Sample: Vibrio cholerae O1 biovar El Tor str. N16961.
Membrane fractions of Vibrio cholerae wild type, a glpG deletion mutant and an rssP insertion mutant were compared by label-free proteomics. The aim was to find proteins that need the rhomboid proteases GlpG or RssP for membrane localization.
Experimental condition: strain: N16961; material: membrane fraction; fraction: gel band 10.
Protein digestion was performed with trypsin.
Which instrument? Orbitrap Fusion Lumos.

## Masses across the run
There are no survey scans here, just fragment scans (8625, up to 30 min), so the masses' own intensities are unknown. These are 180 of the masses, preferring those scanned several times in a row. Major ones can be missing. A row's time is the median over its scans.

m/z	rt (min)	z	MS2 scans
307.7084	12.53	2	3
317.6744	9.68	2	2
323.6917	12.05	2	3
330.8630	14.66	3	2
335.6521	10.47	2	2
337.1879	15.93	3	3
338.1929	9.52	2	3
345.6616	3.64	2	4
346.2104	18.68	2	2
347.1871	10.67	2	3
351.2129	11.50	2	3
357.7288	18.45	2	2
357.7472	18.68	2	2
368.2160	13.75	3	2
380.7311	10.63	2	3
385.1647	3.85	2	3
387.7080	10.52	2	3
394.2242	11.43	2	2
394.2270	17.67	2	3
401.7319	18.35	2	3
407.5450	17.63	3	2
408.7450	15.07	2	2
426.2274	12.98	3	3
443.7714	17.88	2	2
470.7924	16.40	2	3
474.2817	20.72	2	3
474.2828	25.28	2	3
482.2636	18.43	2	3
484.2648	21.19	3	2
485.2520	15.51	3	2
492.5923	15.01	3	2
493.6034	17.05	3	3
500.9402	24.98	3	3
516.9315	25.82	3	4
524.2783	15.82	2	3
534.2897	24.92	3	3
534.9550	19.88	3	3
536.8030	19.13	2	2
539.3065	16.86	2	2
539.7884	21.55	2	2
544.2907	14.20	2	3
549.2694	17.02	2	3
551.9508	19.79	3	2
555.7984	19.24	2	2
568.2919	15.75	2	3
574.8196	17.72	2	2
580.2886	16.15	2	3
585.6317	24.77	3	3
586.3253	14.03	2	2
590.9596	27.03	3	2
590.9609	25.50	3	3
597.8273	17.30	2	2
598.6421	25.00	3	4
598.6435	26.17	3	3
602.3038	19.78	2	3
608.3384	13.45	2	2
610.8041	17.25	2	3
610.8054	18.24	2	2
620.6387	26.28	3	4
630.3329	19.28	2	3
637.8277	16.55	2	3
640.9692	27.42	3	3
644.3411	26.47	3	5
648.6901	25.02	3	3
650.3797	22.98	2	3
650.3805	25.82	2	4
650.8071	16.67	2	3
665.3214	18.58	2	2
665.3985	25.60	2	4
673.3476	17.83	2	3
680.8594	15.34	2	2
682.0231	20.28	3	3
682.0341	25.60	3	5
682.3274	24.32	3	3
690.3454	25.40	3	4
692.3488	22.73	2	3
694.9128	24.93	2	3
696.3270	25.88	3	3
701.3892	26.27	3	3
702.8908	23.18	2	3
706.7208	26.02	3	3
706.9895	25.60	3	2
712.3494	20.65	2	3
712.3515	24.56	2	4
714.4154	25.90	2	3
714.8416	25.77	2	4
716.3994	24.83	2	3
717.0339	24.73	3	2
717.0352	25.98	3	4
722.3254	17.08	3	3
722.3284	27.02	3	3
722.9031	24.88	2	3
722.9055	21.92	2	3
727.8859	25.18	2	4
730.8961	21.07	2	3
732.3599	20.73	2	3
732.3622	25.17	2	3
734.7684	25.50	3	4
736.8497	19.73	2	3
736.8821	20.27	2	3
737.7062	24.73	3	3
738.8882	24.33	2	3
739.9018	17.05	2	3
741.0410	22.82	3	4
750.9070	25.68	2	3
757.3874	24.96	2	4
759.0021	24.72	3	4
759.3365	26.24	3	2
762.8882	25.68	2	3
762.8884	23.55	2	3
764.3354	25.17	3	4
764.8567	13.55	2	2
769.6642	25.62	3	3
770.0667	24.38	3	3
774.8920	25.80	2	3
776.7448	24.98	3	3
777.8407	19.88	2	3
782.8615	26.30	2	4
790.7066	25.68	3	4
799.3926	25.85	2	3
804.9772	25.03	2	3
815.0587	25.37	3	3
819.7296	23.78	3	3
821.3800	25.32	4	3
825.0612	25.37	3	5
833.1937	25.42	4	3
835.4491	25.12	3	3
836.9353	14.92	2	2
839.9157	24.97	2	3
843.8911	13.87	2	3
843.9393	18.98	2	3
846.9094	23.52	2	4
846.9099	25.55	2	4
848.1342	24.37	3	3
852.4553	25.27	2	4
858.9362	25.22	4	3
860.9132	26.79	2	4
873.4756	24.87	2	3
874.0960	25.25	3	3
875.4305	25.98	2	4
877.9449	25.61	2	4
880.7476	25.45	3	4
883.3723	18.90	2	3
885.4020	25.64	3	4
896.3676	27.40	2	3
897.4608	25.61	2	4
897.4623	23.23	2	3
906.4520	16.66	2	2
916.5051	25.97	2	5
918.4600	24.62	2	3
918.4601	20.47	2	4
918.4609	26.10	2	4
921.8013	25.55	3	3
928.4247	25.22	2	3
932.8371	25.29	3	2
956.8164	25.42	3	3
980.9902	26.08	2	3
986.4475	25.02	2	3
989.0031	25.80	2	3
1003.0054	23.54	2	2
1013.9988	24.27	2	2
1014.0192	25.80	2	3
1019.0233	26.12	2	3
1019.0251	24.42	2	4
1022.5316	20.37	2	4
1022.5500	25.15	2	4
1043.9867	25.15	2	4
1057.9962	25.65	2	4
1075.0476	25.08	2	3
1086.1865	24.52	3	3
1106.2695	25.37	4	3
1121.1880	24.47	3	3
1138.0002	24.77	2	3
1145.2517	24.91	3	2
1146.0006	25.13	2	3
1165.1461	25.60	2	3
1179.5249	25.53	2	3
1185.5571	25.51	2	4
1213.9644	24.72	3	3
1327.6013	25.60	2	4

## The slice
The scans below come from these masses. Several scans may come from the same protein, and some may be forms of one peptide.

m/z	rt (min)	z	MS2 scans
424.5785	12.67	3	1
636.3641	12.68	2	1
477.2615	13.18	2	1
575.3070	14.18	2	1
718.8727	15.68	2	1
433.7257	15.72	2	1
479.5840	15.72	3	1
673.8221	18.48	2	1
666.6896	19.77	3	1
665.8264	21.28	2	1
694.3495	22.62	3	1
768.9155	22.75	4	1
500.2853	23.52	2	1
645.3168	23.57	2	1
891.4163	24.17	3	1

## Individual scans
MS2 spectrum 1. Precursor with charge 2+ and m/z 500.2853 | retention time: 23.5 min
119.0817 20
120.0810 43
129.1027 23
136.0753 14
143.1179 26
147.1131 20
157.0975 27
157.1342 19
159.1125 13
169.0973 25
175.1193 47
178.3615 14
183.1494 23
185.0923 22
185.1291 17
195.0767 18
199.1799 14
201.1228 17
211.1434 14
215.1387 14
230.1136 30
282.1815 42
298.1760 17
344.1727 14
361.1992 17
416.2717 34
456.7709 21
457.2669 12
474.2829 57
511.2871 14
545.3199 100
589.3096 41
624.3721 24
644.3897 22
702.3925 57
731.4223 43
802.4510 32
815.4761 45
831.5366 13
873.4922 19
Assigned peaks: 175.1193 [y1]; 474.2829 [y3]; 589.3096 [y4]; 702.3925 [y5]; 815.4761 [y6]; 456.7709 [y7(2+)]; 185.0923 [b2]; 298.1760 [b3]; 157.0975 [a2]
Suggested sequence: SPLLDWLR (confidence 0.98)
From: Vibriobactin-specific isochorismatase (vibB, P0C6D3)

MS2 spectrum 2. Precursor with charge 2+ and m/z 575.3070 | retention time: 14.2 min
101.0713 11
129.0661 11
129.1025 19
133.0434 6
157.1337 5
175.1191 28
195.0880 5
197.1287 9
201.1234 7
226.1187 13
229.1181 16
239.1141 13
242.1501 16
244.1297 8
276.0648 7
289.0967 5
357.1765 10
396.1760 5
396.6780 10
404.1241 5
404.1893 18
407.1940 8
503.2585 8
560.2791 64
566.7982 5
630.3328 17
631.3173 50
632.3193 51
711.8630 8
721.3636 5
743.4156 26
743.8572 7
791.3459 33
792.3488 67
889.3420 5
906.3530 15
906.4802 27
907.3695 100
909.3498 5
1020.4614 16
Assigned peaks: 175.1191 [y1]; 630.3328 [y5]; 743.4156 [y6]; 906.4802 [y7]; 244.1297 [b2]; 407.1940 [b3]; 226.1187 [b2-H2O]
Suggested sequence: DKYLNNINR (confidence 0.99)
From: Chromosomal replication initiator protein DnaA (dnaA, Q9KVX6)
Probably mixed in: GALDC[Carbamidomethyl]AGVNDR/2 at m/z 574.26, with 129.0661 [b2]; 242.1501 [b3]; 357.1765 [b4]; 404.1893 [y3]; 503.2585 [y4]; 560.2791 [y5]; 631.3173 [y6]; 791.3459 [y7]

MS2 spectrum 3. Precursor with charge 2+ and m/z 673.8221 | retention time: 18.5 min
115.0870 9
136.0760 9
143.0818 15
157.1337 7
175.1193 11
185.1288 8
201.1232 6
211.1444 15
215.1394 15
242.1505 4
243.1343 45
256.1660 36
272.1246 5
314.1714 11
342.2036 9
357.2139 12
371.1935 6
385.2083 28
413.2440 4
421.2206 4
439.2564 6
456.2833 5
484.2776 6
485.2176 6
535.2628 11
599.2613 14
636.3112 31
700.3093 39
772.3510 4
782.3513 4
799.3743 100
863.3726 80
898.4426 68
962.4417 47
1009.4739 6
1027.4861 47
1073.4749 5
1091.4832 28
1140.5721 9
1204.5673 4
Assigned peaks: 175.1193 [y1]; 485.2176 [y3]; 599.2613 [y4]; 700.3093 [y5]; 863.3726 [y6]; 962.4417 [y7]; 1091.4832 [y8]; 1204.5673 [y9]; 143.0818 [b2]; 256.1660 [b3]; 385.2083 [b4]; 484.2776 [b5]; 421.2206 [y3-CH4SO]; 535.2628 [y4-CH4SO]; 636.3112 [y5-CH4SO]; 799.3743 [y6-CH4SO]; 898.4426 [y7-CH4SO]; 1027.4861 [y8-CH4SO]; 1073.4749 [y8-H2O]; 1140.5721 [y9-CH4SO]; 115.0870 [a2]; 357.2139 [a4]; 456.2833 [a5]; 157.1337 [int(AL-CO)]; 185.1288 [int(AL)]; 215.1394 [int(LE-CO)]; 243.1343 [int(LE)]; 314.1714 [int(ALE)]; 342.2036 [int(LEV)]; 136.0760 [imm. Y]
Suggested sequence: AALEVYTNYM[Oxidation]R (confidence 0.99)
From: Chemotaxis protein CheX (VC_1197, Q9KSQ9)

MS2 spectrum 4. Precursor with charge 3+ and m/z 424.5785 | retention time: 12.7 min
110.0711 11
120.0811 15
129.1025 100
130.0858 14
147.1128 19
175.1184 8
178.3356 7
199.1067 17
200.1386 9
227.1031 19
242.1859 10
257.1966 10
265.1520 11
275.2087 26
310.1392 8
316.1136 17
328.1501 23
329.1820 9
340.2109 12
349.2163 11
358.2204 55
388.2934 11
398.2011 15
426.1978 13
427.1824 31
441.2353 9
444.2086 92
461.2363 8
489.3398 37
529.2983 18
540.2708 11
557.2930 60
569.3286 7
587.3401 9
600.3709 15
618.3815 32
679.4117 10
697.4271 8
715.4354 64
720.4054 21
Assigned peaks: 147.1128 [y1]; 275.2087 [y2]; 388.2934 [y3]; 489.3398 [y4]; 618.3815 [y5]; 715.4354 [y6]; 358.2204 [y6(2+)]; 200.1386 [b2]; 329.1820 [b3]; 444.2086 [b4]; 557.2930 [b5]; 129.1025 [y1-H2O]; 130.0858 [y1-NH3]; 257.1966 [y2-H2O]; 600.3709 [y5-H2O]; 697.4271 [y6-H2O]; 349.2163 [y6-H2O(2+)]; 426.1978 [b4-H2O]; 427.1824 [b4-NH3]; 540.2708 [b5-NH3]; 529.2983 [a5]; 199.1067 [int(PE-CO)]; 227.1031 [int(PE)]; 242.1859 [int(IK)]; 310.1392 [int(PET-H2O)]; 316.1136 [int(AED)]; 328.1501 [int(PET)]; 441.2353 [int(IPET)]; 569.3286 [int(PETIK)]
Suggested sequence: KAEDIPETIKK (confidence 0.99)
From: Acetolactate synthase (VC_2483, Q9KP90)

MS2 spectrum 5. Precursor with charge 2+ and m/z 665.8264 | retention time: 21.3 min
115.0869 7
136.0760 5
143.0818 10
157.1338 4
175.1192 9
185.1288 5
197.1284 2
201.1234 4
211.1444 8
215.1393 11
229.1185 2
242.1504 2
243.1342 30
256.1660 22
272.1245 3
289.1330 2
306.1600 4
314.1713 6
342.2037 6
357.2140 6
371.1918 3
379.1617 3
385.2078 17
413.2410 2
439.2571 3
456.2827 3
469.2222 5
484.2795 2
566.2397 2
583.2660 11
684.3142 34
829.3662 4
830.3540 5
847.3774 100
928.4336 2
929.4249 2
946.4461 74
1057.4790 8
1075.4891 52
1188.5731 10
Compared with scan 3, this peptide measures about 15.99 Da lighter. Recurring here: that scan's b2, b3, b4, b5 and y1. Shifted by that mass: scan 3's y3 to 469.2222, y4 to 583.2660, y5 to 684.3142, y6 to 847.3774, y7 to 946.4461.
Assigned peaks: 175.1192 [y1]; 306.1600 [y2]; 469.2222 [y3]; 583.2660 [y4]; 684.3142 [y5]; 847.3774 [y6]; 946.4461 [y7]; 1075.4891 [y8]; 1188.5731 [y9]; 143.0818 [b2]; 256.1660 [b3]; 385.2078 [b4]; 484.2795 [b5]; 289.1330 [y2-NH3]; 566.2397 [y4-NH3]; 829.3662 [y6-H2O]; 830.3540 [y6-NH3]; 928.4336 [y7-H2O]; 929.4249 [y7-NH3]; 1057.4790 [y8-H2O]; 115.0869 [a2]; 357.2140 [a4]; 456.2827 [a5]; 157.1338 [int(AL-CO)]; 185.1288 [int(AL)]; 201.1234 [int(EV-CO)]; 215.1393 [int(LE-CO)]; 229.1185 [int(EV)]; 243.1342 [int(LE)]; 314.1713 [int(ALE)]; 342.2037 [int(LEV)]; 379.1617 [int(YTN)]; 413.2410 [int(ALEV)]; 136.0760 [imm. Y]
Suggested sequence: AALEVYTNYMR (confidence 0.99)
From: Chemotaxis protein CheX (VC_1197, Q9KSQ9)

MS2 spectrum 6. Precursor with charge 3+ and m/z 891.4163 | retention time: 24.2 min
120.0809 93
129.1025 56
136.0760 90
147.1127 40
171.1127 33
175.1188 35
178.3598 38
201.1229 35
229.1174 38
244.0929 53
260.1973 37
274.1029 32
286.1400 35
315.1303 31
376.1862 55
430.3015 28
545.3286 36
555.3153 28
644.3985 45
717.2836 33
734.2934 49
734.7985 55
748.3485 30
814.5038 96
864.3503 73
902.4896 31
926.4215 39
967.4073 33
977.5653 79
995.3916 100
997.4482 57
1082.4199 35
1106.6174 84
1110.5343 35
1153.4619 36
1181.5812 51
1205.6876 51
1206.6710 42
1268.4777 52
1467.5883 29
Assigned peaks: 147.1127 [y1]; 260.1973 [y2]; 430.3015 [y4]; 545.3286 [y5]; 644.3985 [y6]; 814.5038 [y8]; 977.5653 [y9]; 1106.6174 [y10]; 1205.6876 [y11]; 717.2836 [b6]; 864.3503 [b7]; 995.3916 [b8]; 1082.4199 [b9]; 1153.4619 [b10]; 1268.4777 [b11]; 1467.5883 [b13]; 734.2934 [b13(2+)]; 129.1025 [y1-H2O]; 171.1127 [int(AV)]; 201.1229 [int(VE-CO)]; 229.1174 [int(VE)]; 244.0929 [int(DQ)]; 274.1029 [int(SAD)]; 286.1400 [int(VDA)]; 315.1303 [int(ADQ)]; 120.0809 [imm. F]; 136.0760 [imm. Y]; 734.7985 [b13(2+) iso1]
Suggested sequence: DTDRDNFMSADQAVEYGLVDAVLK (confidence 0.90)
From: ATP-dependent Clp protease proteolytic subunit (clpP, Q9KQS6)

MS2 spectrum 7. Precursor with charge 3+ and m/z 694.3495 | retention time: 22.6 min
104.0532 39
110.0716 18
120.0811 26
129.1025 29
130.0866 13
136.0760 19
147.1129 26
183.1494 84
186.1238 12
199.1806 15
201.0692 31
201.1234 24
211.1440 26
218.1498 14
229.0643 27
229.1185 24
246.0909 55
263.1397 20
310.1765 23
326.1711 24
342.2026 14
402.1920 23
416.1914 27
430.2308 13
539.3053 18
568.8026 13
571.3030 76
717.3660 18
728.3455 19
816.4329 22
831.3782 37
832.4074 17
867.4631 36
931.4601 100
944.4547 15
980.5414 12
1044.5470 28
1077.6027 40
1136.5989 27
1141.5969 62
Assigned peaks: 147.1129 [y1]; 218.1498 [y2]; 1136.5989 [y10]; 568.8026 [y10(2+)]; 831.3782 [b7]; 416.1914 [b7(2+)]; 944.4547 [b8]; 728.3455 [b13(2+)]; 129.1025 [y1-H2O]; 130.0866 [y1-NH3]; 201.1234 [y2-NH3]; 326.1711 [int(LPD)]; 110.0716 [imm. H]; 120.0811 [imm. F]
Suggested sequence: AEDHQIHLPDEVAFFIAK selected as M+1 (confidence 0.75)
From: Chromosomal replication initiator protein DnaA (dnaA, Q9KVX6), if the peptide is right

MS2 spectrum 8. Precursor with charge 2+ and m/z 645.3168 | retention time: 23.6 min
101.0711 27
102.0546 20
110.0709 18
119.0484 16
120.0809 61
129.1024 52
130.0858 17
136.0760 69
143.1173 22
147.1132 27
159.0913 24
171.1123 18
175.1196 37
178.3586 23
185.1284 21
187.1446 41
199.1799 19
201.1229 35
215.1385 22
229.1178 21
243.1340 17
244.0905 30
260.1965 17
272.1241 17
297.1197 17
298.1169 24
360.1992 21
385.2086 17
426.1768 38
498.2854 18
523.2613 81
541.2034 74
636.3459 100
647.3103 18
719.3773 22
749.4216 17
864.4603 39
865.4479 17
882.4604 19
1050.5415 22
Assigned peaks: 175.1196 [y1]; 360.1992 [y3]; 523.2613 [y4]; 636.3459 [y5]; 864.4603 [y7]; 298.1169 [b2]; 426.1768 [b3]; 541.2034 [b4]; 201.1229 [int(DI-CO)]; 229.1178 [int(DI)]; 244.0905 [int(QD)]; 101.0711 [imm. Q]; 136.0760 [imm. Y]; 159.0913 [imm. W]
Suggested sequence: [Gln->pyro-Glu]-QWQDIIYQGR (confidence 0.99)
From: Acetolactate synthase (VC_2483, Q9KP90)

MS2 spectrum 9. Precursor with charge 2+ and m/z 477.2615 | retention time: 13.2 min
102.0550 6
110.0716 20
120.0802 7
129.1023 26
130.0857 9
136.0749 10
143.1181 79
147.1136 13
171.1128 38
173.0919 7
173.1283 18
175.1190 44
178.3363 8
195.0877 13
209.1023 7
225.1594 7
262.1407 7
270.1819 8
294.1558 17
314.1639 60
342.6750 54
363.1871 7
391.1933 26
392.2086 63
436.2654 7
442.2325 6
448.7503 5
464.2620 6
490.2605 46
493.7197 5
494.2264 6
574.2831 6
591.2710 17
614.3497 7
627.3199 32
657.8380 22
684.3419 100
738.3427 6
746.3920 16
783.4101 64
Assigned peaks: 175.1190 [y1]; 391.1933 [y3]; 490.2605 [y4]; 627.3199 [y5]; 314.1639 [y5(2+)]; 684.3419 [y6]; 342.6750 [y6(2+)]; 783.4101 [y7]; 392.2086 [y7(2+)]; 448.7503 [y8(2+)]; 171.1128 [b2]; 270.1819 [b3]; 464.2620 [b5]; 143.1181 [a2]; 436.2654 [a5]; 195.0877 [int(GH)]; 294.1558 [int(VGH)]; 110.0716 [imm. H]
Suggested sequence: GIVGHVTDR (confidence 0.99)
From: Spermidine/putrescine import ATP-binding protein PotA (potA, Q9KS33)

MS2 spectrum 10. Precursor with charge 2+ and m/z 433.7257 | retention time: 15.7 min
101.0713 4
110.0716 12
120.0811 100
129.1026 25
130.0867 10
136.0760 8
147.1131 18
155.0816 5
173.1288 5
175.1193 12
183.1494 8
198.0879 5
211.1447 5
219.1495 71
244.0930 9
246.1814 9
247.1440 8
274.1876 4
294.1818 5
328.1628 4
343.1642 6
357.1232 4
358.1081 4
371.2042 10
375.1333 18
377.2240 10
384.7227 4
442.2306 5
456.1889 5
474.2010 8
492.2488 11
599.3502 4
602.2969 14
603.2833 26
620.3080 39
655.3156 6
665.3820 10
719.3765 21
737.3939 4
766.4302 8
Assigned peaks: 147.1131 [y1]; 246.1814 [y2]; 377.2240 [y3]; 492.2488 [y4]; 620.3080 [y5]; 719.3765 [y6]; 247.1440 [b2]; 129.1026 [y1-H2O]; 130.0867 [y1-NH3]; 602.2969 [y5-H2O]; 603.2833 [y5-NH3]; 219.1495 [a2]; 244.0930 [int(QD)]; 343.1642 [int(VQD)]; 375.1333 [int(QDM)]; 474.2010 [int(VQDM)]; 101.0713 [imm. Q]; 120.0811 [imm. F]
Suggested sequence: FVQDMVK (confidence 0.99)
From: Chromosomal replication initiator protein DnaA (dnaA, Q9KVX6)

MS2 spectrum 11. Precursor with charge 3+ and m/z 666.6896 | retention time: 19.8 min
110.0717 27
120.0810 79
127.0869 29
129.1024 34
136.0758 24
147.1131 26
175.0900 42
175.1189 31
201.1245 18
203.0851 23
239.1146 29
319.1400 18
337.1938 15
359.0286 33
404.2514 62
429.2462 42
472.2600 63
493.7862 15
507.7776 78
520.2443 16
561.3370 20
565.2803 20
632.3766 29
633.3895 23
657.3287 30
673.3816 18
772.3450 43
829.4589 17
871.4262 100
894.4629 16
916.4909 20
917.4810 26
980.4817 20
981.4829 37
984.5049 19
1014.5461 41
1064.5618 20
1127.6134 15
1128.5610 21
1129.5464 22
Assigned peaks: 147.1131 [y1]; 429.2462 [y4]; 657.3287 [y6]; 772.3450 [y7]; 871.4262 [y8]; 984.5049 [y9]; 239.1146 [b2]; 673.3816 [b6]; 337.1938 [b6(2+)]; 829.4589 [b8]; 472.2600 [b9(2+)]; 1014.5461 [b10]; 507.7776 [b10(2+)]; 1127.6134 [b11]; 129.1024 [y1-H2O]; 201.1245 [y2-NH3]; 917.4810 [b18-H2O(2+)]; 110.0717 [imm. H]
Suggested sequence: THLLHAVGNAIVDNNPNAK (confidence 0.99)
From: Chromosomal replication initiator protein DnaA (dnaA, Q9KVX6)

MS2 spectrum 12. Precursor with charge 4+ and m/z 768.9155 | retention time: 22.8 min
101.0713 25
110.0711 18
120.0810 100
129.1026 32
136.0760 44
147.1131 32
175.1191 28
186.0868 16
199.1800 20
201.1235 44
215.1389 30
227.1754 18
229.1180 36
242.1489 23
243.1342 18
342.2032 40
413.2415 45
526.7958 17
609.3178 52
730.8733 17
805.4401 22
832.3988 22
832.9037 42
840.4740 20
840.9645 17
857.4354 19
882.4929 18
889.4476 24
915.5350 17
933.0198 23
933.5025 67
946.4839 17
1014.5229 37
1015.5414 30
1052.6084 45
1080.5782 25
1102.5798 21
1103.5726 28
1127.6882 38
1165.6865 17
Assigned peaks: 147.1131 [y1]; 915.5350 [y8]; 1052.6084 [y9]; 1165.6865 [y10]; 840.4740 [y15(2+)]; 933.0198 [y17(2+)]; 609.3178 [b5]; 933.5025 [b9]; 1080.5782 [b10]; 129.1026 [y1-H2O]; 101.0713 [imm. Q]; 110.0711 [imm. H]; 120.0810 [imm. F]
Suggested sequence: VMIHQPLGGFQGQASDIQIHAQEILTIK (confidence 0.90)
From: ATP-dependent Clp protease proteolytic subunit (clpP, Q9KQS6)

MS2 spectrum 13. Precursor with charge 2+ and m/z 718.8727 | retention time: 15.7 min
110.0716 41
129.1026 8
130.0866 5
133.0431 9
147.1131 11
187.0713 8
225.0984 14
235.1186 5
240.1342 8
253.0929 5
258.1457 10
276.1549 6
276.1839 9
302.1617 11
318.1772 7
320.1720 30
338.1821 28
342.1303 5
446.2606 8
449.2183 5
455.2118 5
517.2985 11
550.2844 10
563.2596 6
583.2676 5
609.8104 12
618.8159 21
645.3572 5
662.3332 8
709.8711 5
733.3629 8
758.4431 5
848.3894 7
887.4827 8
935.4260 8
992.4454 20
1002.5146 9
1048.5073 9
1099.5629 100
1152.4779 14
Assigned peaks: 147.1131 [y1]; 276.1549 [y2]; 446.2606 [y4]; 517.2985 [y5]; 645.3572 [y6]; 758.4431 [y7]; 887.4827 [y8]; 1002.5146 [y9]; 1099.5629 [y10]; 550.2844 [y10(2+)]; 618.8159 [y11(2+)]; 662.3332 [y12(2+)]; 338.1821 [b3]; 1048.5073 [b10]; 129.1026 [y1-H2O]; 130.0866 [y1-NH3]; 258.1457 [y2-H2O]; 609.8104 [y11-H2O(2+)]; 320.1720 [b3-H2O]; 709.8711 [precursor-H2O(2+)]; 225.0984 [int(SH)]; 235.1186 [int(HP)]; 342.1303 [int(PDE)]; 455.2118 [int(PDEL)]; 110.0716 [imm. H]
Suggested sequence: ISHPDELQAGLEK (confidence 0.99)
From: Acetolactate synthase (VC_2483, Q9KP90)
Probably mixed in: EGVC[Carbamidomethyl]GSDGLNMNGK/2 at m/z 719.31, with 187.0713 [b2]; 318.1772 [y3]; 449.2183 [y4]; 563.2596 [y5]; 733.3629 [y7]; 848.3894 [y8]; 935.4260 [y9]; 992.4454 [y10]; 1152.4779 [y11]

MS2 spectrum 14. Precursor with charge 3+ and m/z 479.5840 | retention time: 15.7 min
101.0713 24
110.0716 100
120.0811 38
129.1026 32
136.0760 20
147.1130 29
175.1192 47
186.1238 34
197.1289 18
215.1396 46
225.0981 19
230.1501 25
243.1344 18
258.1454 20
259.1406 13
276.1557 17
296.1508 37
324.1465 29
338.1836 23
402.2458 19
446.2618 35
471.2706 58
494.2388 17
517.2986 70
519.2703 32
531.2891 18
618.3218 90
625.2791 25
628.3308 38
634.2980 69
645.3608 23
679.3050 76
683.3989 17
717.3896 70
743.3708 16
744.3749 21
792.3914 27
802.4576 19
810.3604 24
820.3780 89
The same neutral mass as scan 13, at another charge and at about the same time. Shared peaks include that scan's b3, y1, y2, y4, y5 and y6.
Assigned peaks: 147.1130 [y1]; 276.1557 [y2]; 446.2618 [y4]; 517.2986 [y5]; 645.3608 [y6]; 338.1836 [b3]; 679.3050 [b6]; 792.3914 [b7]; 129.1026 [y1-H2O]; 258.1454 [y2-H2O]; 628.3308 [y6-NH3]; 101.0713 [imm. Q]; 110.0716 [imm. H]
Suggested sequence: ISHPDELQAGLEK (confidence 0.99)
From: Acetolactate synthase (VC_2483, Q9KP90)
Probably mixed in: EIVSELNR/2 at m/z 480.26, with 175.1192 [y1]; 243.1344 [b2]; 402.2458 [y3]; 531.2891 [y4]; 618.3218 [y5]; 717.3896 [y6]

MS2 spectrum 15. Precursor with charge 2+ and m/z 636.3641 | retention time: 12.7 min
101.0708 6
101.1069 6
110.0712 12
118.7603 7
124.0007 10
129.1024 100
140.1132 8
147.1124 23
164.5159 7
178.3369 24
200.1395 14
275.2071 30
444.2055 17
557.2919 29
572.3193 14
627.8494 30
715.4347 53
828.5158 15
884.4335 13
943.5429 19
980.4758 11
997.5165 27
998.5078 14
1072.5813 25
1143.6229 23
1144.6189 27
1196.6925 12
The same neutral mass as scan 4, at another charge and at about the same time. Shared peaks include scan 4's b2, b4, b5, y1, y2 and y6.
Assigned peaks: 147.1124 [y1]; 275.2071 [y2]; 715.4347 [y6]; 828.5158 [y7]; 943.5429 [y8]; 1072.5813 [y9]; 1143.6229 [y10]; 572.3193 [y10(2+)]; 200.1395 [b2]; 444.2055 [b4]; 557.2919 [b5]; 884.4335 [b8]; 997.5165 [b9]; 129.1024 [y1-H2O]; 101.1069 [a1]; 627.8494 [precursor-NH3(2+)]; 1144.6189 [y10 iso1]
Suggested sequence: KAEDIPETIKK (confidence 0.99)
From: Acetolactate synthase (VC_2483, Q9KP90)

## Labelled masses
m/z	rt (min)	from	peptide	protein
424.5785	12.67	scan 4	KAEDIPETIKK	Acetolactate synthase (Q9KP90)
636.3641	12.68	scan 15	KAEDIPETIKK	Acetolactate synthase (Q9KP90)
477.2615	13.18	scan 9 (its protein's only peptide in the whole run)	GIVGHVTDR	potA (rests on one peptide)
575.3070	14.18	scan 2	DKYLNNINR	dnaA
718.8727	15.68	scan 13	ISHPDELQAGLEK	Acetolactate synthase (Q9KP90)
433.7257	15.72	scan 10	FVQDMVK	dnaA
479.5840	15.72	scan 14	ISHPDELQAGLEK	Acetolactate synthase (Q9KP90)
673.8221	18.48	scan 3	AALEVYTNYM[Oxidation]R	Chemotaxis protein CheX (Q9KSQ9)
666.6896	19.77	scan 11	THLLHAVGNAIVDNNPNAK	dnaA
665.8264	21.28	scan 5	AALEVYTNYMR	Chemotaxis protein CheX (Q9KSQ9)
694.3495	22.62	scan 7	AEDHQIHLPDEVAFFIAK selected as M+1 (uncertain)	dnaA, if the peptide is right
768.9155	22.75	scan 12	VMIHQPLGGFQGQASDIQIHAQEILTIK	clpP
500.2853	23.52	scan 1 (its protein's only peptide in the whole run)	SPLLDWLR	vibB (rests on one peptide)
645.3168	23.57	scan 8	[Gln->pyro-Glu]-QWQDIIYQGR	Acetolactate synthase (Q9KP90)
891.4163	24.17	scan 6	DTDRDNFMSADQAVEYGLVDAVLK	clpP

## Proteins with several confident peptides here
- Scans 2, 10 and 11: 3 peptides of Chromosomal replication initiator protein DnaA (dnaA, Q9KVX6). These scans cover residues 53-61, 179-197 and 206-212 of its 467 residues. Scan 7 may belong here too.
- Scans 4, 8, 13, 14 and 15: 3 peptides of Acetolactate synthase (VC_2483, Q9KP90). These scans cover residues 135-145, 484-493 and 519-531 of its 573 residues.
- Scans 6 and 12: 2 peptides of ATP-dependent Clp protease proteolytic subunit (clpP, Q9KQS6). These scans cover residues 125-152 and 173-196 of its 200 residues.